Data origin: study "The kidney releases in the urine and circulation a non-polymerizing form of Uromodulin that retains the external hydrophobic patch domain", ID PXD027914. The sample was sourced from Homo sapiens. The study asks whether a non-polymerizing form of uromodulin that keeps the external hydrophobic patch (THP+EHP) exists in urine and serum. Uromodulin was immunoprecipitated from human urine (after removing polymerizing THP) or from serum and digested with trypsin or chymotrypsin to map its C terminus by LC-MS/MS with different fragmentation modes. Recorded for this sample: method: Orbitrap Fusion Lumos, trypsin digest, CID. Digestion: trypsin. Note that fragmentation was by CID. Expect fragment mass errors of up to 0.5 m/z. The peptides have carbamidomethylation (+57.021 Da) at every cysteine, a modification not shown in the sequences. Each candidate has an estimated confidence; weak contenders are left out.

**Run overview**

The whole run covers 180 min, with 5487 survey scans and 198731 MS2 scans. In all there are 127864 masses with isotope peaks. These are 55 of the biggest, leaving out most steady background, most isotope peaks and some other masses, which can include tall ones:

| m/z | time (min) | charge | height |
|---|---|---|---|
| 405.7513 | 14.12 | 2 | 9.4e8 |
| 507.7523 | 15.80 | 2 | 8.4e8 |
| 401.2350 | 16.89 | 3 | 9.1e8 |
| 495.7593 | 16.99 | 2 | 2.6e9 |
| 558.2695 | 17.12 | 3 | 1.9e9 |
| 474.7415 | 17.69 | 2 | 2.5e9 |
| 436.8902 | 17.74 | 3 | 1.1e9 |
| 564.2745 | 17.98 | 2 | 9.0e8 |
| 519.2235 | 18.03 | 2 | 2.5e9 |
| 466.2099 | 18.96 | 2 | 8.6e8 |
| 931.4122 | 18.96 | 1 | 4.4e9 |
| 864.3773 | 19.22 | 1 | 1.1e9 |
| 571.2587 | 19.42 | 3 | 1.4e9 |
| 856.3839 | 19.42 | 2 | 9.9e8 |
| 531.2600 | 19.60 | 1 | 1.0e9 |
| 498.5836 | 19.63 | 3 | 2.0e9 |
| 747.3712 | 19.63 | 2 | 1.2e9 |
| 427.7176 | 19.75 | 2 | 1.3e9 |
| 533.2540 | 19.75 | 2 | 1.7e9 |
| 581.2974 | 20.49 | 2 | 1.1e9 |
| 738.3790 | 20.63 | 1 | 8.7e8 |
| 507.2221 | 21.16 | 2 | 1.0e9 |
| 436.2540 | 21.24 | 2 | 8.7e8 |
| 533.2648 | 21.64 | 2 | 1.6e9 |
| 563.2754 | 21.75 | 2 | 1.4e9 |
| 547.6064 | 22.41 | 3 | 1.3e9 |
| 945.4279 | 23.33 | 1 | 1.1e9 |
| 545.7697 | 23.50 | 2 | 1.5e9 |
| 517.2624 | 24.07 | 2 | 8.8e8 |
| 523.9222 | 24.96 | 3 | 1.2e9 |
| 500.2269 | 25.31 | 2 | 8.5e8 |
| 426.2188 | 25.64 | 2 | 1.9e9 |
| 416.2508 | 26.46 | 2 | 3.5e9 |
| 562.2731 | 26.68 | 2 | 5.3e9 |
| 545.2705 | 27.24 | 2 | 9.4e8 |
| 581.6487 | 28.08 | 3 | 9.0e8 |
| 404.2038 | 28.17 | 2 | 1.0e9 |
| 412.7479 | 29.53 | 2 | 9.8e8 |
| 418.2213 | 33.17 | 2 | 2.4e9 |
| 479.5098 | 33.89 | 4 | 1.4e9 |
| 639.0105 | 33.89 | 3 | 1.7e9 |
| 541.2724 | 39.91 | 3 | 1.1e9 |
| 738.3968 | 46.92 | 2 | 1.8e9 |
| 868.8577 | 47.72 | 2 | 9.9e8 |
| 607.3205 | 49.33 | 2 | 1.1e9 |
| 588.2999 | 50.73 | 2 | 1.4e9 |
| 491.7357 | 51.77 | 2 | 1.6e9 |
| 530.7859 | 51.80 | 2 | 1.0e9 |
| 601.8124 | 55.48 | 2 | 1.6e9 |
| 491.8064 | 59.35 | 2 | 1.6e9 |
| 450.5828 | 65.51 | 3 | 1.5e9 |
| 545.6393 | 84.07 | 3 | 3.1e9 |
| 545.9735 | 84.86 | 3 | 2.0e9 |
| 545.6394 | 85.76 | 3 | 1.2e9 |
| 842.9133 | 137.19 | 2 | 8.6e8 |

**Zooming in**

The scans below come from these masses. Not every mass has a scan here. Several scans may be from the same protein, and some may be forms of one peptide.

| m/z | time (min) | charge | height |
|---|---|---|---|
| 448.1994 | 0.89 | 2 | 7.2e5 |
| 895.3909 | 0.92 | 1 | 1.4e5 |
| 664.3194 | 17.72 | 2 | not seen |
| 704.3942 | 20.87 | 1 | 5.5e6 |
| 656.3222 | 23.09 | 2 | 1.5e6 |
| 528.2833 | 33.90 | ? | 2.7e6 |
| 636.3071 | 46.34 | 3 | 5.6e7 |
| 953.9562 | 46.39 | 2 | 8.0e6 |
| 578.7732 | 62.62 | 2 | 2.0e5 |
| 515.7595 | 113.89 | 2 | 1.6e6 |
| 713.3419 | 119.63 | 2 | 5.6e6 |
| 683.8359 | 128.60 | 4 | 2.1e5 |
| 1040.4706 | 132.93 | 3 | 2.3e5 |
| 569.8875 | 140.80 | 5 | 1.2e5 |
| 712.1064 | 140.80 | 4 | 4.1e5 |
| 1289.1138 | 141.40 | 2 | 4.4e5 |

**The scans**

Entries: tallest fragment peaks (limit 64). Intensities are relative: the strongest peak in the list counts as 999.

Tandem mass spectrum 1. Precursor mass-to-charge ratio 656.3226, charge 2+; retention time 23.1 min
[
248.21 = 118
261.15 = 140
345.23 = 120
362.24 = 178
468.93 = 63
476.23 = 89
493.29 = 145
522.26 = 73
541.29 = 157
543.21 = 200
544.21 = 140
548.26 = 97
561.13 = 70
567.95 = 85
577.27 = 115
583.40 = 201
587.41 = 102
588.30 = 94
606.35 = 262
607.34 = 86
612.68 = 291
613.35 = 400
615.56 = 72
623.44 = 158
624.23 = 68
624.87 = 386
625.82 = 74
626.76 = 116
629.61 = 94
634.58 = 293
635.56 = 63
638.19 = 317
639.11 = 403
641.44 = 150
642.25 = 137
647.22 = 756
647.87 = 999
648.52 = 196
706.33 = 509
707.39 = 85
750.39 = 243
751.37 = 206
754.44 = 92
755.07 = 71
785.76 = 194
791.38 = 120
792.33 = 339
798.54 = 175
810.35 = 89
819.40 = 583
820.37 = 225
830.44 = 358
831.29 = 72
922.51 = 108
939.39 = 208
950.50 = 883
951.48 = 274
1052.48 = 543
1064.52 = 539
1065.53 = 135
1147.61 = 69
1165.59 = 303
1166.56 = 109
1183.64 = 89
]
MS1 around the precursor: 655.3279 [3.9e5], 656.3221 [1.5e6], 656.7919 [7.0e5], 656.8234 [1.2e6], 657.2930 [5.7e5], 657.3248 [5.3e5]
Peak identities: y2 at 248.21; y3 at 362.24; y4 at 493.29; y5 at 606.35; b4 at 577.27; b5 at 706.33; b6 at 819.40; b7 at 950.50; b8 at 1064.52; b9 at 1165.59; b9++ at 583.40; y3-NH3 at 345.23; y4-NH3 at 476.23; b9-H2O at 1147.61; a6 at 791.38; a7 at 922.51; prec-H2O++ at 647.22; y5 isotope at 607.34; b5 isotope at 707.39; b6 isotope at 820.37; b7 isotope at 951.48; b8 isotope at 1065.53; b9 isotope at 1166.56
Best hit: REYQELMNTK
Posterior probability: 0.99
Protein: Keratin, type II cytoskeletal 5 (KRT5, P13647) (or a close relative), a common contaminant

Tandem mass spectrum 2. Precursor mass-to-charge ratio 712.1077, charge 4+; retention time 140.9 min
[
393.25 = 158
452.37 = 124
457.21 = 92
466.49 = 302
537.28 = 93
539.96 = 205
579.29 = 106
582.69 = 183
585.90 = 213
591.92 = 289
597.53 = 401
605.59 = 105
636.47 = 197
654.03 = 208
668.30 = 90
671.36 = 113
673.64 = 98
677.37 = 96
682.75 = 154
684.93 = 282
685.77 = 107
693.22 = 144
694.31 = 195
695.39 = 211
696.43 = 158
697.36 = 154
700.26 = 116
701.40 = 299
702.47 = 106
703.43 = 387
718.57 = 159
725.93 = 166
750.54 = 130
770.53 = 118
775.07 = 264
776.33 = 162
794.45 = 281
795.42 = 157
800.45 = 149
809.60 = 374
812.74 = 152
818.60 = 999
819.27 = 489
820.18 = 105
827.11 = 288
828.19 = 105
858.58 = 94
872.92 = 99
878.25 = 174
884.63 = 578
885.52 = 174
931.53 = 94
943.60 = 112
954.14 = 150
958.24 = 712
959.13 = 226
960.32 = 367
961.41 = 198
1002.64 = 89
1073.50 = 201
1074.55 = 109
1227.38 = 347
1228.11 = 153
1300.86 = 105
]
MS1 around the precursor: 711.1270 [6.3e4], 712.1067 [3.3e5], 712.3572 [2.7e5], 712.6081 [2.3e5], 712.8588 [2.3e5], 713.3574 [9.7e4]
Peak identities: y3 at 393.25; y5 at 671.36; y6 at 800.45; y7 at 960.32; y8 at 1073.50; y8++ at 537.28; y12++ at 770.53; y13++ at 827.11; y14++ at 884.63; y15++ at 958.24; y16+++ at 684.93; b5 at 693.22; b6 at 794.45; b7 at 931.53; b7++ at 466.49; b8++ at 539.96; b9++ at 597.53; b10++ at 654.03; b12++ at 775.07; b15++ at 943.60; b19++ at 1227.38; b20++ at 1300.86; b13-H2O++ at 809.60; b11++ or y17+++ at 718.57; b13++ or b19+++ at 818.60; b6 isotope at 795.42; y7 isotope at 961.41; y8 isotope at 1074.55
Best hit: LRLYFTHFDLELSHLCEYDFVK
Posterior probability: 0.99
Protein: Mannan-binding lectin serine protease 2 (MASP2, O00187)

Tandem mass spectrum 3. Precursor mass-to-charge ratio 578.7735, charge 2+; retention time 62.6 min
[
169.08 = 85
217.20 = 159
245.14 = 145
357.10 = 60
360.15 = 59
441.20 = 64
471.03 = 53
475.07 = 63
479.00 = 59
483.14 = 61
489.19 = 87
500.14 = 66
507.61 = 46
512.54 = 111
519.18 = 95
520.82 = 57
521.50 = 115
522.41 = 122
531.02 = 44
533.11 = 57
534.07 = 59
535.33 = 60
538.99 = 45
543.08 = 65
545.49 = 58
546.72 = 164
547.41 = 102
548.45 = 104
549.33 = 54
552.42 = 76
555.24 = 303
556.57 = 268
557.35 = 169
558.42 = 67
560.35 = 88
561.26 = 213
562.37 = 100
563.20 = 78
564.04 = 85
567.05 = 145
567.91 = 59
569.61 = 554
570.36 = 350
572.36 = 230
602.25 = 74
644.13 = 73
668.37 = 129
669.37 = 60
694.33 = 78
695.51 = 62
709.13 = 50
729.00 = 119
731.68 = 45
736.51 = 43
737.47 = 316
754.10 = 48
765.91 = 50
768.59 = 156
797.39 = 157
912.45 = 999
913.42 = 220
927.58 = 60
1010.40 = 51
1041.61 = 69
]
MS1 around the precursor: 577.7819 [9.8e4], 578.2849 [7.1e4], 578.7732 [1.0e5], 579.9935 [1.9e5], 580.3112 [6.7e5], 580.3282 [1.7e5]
Peak identities: y3 at 441.20; y4 at 555.24; y5 at 668.37; y6 at 797.39; y7 at 912.45; y8++ at 522.41; b2 at 245.14; b3 at 360.15; b4 at 489.19; b5 at 602.25; b8 at 1010.40; a2 at 217.20; prec-H2O++ at 569.61; y5 isotope at 669.37; y7 isotope at 913.42
Best hit: LMDEINFM[Oxidation]K
Posterior probability: 0.99
Protein: Keratin, type II cytoskeletal 5 (KRT5, P13647) (or a close relative), a common contaminant

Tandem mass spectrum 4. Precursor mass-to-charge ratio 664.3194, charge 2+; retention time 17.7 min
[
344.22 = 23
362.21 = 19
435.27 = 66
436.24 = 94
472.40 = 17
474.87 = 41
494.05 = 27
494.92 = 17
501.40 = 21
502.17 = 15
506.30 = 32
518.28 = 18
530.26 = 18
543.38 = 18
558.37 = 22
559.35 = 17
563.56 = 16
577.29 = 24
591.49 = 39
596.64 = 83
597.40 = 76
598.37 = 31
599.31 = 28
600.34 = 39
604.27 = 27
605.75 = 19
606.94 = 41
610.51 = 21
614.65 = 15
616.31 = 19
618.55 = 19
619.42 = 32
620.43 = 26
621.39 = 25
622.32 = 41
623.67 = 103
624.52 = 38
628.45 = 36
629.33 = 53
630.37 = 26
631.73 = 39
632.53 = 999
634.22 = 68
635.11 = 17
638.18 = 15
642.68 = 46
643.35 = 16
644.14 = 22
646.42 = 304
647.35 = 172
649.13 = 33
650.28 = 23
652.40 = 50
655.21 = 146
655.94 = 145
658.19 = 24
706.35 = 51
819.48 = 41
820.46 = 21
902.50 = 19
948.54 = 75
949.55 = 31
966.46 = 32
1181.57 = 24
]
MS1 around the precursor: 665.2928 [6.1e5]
Against scan 1, the neutral mass is about 15.99 Da heavier. Shared peaks include that scan's b4, b5 and b6. Shifted by that mass: that scan's b7 to 966.46, b9 to 1181.57, y5 to 622.32.
Peak identities: y5 at 622.32; b4 at 577.29; b5 at 706.35; b6 at 819.48; b7 at 966.46; b9 at 1181.57; y3-H2O at 344.22; y5-H2O at 604.27; b7-H2O at 948.54; prec-H2O++ at 655.21; b6 isotope at 820.46
Best hit: REYQELM[Oxidation]NTK
Posterior probability: 0.99
Protein: Keratin, type II cytoskeletal 5 (KRT5, P13647) (or a close relative), a common contaminant

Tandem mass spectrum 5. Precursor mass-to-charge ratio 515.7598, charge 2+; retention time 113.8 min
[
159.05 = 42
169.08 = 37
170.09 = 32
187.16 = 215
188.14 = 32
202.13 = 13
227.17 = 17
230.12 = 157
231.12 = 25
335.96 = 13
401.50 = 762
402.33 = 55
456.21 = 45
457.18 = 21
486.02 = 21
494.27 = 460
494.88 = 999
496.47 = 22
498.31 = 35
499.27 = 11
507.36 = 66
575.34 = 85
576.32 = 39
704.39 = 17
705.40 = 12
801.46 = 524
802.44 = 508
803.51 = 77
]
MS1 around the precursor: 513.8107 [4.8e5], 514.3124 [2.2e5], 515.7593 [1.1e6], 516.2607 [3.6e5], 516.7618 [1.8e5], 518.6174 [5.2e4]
Peak identities: y5 at 575.34; y6 at 704.39; y7 at 801.46; y7++ at 401.50; b1 at 230.12; b3 at 456.21; a1 at 202.13; W immonium at 159.05; y5 isotope at 576.32
Best hit: [Carbamyl]-WPEPVFGR
Posterior probability: 0.35
Protein: Mannan-binding lectin serine protease 2 (MASP2, O00187), if the peptide is right

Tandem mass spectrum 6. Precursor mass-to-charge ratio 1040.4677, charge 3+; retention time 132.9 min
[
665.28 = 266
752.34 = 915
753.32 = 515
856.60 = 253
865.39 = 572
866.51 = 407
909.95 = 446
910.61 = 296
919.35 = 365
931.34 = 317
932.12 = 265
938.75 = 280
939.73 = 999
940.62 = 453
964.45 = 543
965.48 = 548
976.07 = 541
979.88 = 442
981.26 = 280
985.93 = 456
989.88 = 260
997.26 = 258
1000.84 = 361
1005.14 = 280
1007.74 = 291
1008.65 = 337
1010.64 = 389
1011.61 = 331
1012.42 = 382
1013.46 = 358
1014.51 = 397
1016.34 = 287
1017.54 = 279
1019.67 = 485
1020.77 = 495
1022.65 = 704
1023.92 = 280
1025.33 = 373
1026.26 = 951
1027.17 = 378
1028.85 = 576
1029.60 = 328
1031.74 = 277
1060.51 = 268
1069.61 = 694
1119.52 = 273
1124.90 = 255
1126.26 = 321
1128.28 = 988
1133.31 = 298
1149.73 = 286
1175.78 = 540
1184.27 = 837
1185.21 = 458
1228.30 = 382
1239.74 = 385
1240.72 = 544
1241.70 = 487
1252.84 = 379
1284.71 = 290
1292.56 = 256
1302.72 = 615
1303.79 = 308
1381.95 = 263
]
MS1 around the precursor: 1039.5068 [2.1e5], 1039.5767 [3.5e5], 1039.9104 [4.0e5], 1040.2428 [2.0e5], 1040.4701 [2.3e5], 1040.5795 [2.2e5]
Peak identities: y5 at 665.28; y6 at 752.34; y7 at 865.39; y8 at 964.45; y20++ at 1133.31; b9 at 1069.61; b18++ at 1028.85; b21++ at 1184.27; b23-NH3++ or b23-H2O++ at 1292.56; y6 isotope at 753.32; y7 isotope at 866.51
Best hit: MFFDAELSQMQTHVSDTSVVLSM[Oxidation]DNNR selected as M+1
Posterior probability: 0.30
Alternatives: MFFDAELSQMQ[Deamidated]THVSDTSVVLSM[Oxidation]DNNR, 0.10; MFFDAELSQ[Deamidated]MQTHVSDTSVVLSM[Oxidation]DNNR, 0.10
Protein: Keratin, type II cytoskeletal 5 (KRT5, P13647) (or a close relative), a common contaminant, if the peptide is right

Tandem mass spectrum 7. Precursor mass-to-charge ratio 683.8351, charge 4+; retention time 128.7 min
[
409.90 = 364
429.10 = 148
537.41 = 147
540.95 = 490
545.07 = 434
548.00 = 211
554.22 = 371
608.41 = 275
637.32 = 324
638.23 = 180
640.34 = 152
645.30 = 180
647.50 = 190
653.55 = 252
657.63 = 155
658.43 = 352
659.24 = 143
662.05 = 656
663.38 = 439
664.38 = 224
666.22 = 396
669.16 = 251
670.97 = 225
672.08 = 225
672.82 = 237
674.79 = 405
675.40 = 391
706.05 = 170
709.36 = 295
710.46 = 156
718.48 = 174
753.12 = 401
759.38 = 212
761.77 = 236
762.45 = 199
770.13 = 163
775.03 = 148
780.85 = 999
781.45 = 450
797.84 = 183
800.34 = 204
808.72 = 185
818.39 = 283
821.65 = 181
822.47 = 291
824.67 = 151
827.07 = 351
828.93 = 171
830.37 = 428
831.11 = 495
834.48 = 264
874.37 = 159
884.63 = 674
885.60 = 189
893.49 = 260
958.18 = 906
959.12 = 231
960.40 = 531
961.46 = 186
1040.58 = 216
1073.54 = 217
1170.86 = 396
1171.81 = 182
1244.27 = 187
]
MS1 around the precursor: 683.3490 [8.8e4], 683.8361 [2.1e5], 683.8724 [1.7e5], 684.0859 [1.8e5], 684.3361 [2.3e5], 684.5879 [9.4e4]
Against scan 2, this peptide measures about 113.09 Da lighter. Recurring here: scan 2's y6, y7, y8, y8++, y13++, y14++ and y15++. Moved by the same mass, divided by the ion's charge: scan 2's b7 to 818.39 (b6 here), b7++ to 409.90 (b6++ here), b9++ to 540.95 (b8++ here), b19++ to 1170.86 (b18++ here), b20++ to 1244.27 (b19++ here).
Peak identities: y6 at 800.34; y7 at 960.40; y8 at 1073.54; y8++ at 537.41; y11++ at 706.05; y13++ at 827.07; y14++ at 884.63; y15++ at 958.18; b6 at 818.39; b6++ at 409.90; b8++ at 540.95; b10++ at 662.05; b13++ at 830.37; b13+++ at 554.22; b15+++ at 645.30; b18++ at 1170.86; b18+++ at 780.85; b19++ at 1244.27; b5-H2O at 663.38; b11++ or y17+++ at 718.48; y7 isotope at 961.46
Best hit: RLYFTHFDLELSHLCEYDFVK
Posterior probability: 0.99
Protein: Mannan-binding lectin serine protease 2 (MASP2, O00187)

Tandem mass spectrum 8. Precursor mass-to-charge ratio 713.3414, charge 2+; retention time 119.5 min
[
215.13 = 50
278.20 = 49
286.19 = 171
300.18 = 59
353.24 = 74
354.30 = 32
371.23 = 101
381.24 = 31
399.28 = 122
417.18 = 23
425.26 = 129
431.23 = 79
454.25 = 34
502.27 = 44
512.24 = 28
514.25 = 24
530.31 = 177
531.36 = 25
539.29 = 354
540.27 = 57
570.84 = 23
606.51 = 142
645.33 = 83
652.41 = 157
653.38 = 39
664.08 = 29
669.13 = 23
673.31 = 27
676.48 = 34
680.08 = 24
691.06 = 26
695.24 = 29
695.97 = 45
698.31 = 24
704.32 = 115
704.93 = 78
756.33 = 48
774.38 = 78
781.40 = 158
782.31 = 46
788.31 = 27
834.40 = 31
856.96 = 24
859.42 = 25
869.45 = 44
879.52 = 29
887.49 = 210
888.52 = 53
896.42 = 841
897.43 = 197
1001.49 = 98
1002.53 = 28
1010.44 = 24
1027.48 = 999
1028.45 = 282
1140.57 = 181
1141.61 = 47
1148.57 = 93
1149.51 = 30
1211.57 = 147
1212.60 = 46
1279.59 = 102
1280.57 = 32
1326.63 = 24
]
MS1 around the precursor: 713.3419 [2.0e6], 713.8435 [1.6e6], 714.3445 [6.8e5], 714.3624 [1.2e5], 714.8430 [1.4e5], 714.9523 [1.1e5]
Peak identities: y2 at 278.20; y3 at 425.26; y4 at 539.29; y5 at 652.41; y6 at 781.40; y7 at 896.42; y8 at 1027.48; y8++ at 514.25; y9 at 1140.57; y9++ at 570.84; y10 at 1211.57; y10++ at 606.51; y11 at 1326.63; b2 at 215.13; b3 at 286.19; b4 at 399.28; b5 at 530.31; b6 at 645.33; b7 at 774.38; b8 at 887.49; b9 at 1001.49; b10 at 1148.57; b11 at 1279.59; y7-NH3 at 879.52; y8-NH3 at 1010.44; b4-H2O at 381.24; b5-H2O at 512.24; b7-H2O at 756.33; b8-H2O at 869.45; a4 at 371.23; a5 at 502.27; a8 at 859.42; prec-H2O++ at 704.32; b5 isotope at 531.36; y4 isotope at 540.27; y5 isotope at 653.38; y6 isotope at 782.31; b8 isotope at 888.52; y7 isotope at 897.43; b9 isotope at 1002.53; y8 isotope at 1028.45; y9 isotope at 1141.61; b10 isotope at 1149.51; y10 isotope at 1212.60; b11 isotope at 1280.57
Best hit: VDALMDEINFMK
Posterior probability: 0.99
Protein: Keratin, type II cytoskeletal 5 (KRT5, P13647) (or a close relative), a common contaminant

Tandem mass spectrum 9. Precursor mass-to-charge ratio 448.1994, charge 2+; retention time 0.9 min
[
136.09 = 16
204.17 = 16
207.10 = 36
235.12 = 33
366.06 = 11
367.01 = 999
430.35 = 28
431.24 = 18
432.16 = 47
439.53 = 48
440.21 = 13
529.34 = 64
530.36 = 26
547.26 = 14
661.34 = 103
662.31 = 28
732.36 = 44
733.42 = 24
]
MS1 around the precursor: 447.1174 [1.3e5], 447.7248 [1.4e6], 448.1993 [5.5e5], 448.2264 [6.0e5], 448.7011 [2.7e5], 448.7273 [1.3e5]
Peak identities: y3 at 432.16; y4 at 547.26; y5 at 661.34; y6 at 732.36; y6++ at 367.01; b2 at 235.12; y4-H2O at 529.34; a2 at 207.10; y4-H2O isotope at 530.36; y5 isotope at 662.31; y6 isotope at 733.42
Best hit: YANDQER
Posterior probability: 0.99
Protein: Mannan-binding lectin serine protease 2 (MASP2, O00187)

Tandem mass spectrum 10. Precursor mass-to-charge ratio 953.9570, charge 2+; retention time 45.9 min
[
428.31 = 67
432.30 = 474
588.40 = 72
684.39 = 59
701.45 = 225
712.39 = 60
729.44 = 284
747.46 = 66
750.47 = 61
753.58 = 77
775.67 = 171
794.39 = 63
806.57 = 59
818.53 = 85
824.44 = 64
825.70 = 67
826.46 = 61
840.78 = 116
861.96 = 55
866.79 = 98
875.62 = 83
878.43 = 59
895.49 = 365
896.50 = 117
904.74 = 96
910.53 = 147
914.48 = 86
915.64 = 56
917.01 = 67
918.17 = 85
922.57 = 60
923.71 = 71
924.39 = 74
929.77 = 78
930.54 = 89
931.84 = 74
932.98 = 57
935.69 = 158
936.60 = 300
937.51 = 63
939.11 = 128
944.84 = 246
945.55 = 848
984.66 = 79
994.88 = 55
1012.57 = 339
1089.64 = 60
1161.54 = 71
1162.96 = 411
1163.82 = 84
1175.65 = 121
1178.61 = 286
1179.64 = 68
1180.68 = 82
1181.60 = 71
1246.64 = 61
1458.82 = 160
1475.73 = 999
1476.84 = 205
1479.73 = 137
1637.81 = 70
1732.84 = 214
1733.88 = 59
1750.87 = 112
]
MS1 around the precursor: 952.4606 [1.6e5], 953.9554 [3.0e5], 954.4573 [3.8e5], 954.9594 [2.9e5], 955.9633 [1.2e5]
Peak identities: y3 at 432.30; y7 at 895.49; y10 at 1178.61; y13 at 1479.73; y15 at 1637.81; y16 at 1750.87; b4 at 428.31; b7 at 729.44; b10 at 1012.57; b11 at 1175.65; b11++ at 588.40; b12 at 1246.64; b14 at 1475.73; b16 at 1732.84; y7-NH3 at 878.43; y10-NH3 at 1161.54; b7-NH3 at 712.39; b14-NH3 at 1458.82; a7 at 701.45; a10 at 984.66; prec-H2O++ at 944.84; y7 isotope at 896.50; y10 isotope at 1179.64; b14 isotope at 1476.84
Best hit: RLASPGFPGEYANDQER
Posterior probability: 0.99
Protein: Mannan-binding lectin serine protease 2 (MASP2, O00187)

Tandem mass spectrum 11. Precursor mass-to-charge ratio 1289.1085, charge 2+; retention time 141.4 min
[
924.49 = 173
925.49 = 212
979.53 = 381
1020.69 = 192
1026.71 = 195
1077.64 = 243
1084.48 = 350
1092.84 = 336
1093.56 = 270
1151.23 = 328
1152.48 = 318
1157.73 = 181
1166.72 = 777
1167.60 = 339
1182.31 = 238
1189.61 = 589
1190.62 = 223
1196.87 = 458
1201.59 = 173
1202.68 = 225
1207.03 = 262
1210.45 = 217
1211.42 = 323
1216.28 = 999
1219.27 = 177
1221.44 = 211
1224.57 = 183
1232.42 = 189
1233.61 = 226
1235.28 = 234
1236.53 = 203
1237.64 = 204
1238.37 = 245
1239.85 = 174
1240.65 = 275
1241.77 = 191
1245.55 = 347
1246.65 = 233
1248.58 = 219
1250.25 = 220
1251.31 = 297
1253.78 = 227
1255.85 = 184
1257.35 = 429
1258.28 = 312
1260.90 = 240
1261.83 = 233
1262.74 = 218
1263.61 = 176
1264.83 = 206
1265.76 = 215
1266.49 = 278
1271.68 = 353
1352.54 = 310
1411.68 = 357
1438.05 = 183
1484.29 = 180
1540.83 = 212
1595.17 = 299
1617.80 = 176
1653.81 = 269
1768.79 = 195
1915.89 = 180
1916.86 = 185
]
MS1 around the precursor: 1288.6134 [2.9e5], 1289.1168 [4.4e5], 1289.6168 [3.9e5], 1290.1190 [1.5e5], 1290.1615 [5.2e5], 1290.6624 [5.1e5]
Peak identities: none made
Best hit: no reliable match

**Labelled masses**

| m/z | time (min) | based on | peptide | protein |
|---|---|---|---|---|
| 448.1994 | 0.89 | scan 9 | YANDQER | MASP2 |
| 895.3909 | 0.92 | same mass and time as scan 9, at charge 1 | YANDQER | MASP2 |
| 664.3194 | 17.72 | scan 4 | REYQELM[Oxidation]NTK | KRT5 (or a close relative), a contaminant |
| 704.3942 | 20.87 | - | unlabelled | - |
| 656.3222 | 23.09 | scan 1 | REYQELMNTK | KRT5 (or a close relative), a contaminant |
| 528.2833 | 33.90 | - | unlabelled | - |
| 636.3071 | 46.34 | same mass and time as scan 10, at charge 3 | RLASPGFPGEYANDQER | MASP2 |
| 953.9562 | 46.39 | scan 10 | RLASPGFPGEYANDQER | MASP2 |
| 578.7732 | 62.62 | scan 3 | LMDEINFM[Oxidation]K | KRT5 (or a close relative), a contaminant |
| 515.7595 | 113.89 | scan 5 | [Carbamyl]-WPEPVFGR (only a guess) | MASP2, if the peptide is right |
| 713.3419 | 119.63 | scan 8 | VDALMDEINFMK | KRT5 (or a close relative), a contaminant |
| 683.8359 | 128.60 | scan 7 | RLYFTHFDLELSHLCEYDFVK | MASP2 |
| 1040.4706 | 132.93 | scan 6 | MFFDAELSQMQTHVSDTSVVLSM[Oxidation]DNNR selected as M+1 (only a guess) | KRT5 (or a close relative), a contaminant, if the peptide is right |
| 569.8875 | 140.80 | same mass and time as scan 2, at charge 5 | LRLYFTHFDLELSHLCEYDFVK | MASP2 |
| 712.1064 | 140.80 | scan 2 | LRLYFTHFDLELSHLCEYDFVK | MASP2 |
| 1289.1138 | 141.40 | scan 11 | unlabelled | - |

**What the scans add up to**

- Scans 1, 3, 4 and 8: 3 peptides of Keratin, type II cytoskeletal 5 (KRT5, P13647), a common contaminant. These scans cover residues 293-304 and 451-460 of its 590 residues. Scan 6 may belong here too.
- Scans 2, 7, 9 and 10: 4 peptides of Mannan-binding lectin serine protease 2 (MASP2, O00187). These scans cover residues 29-45 and 57-78 of its 686 residues. Scan 5 may belong here too.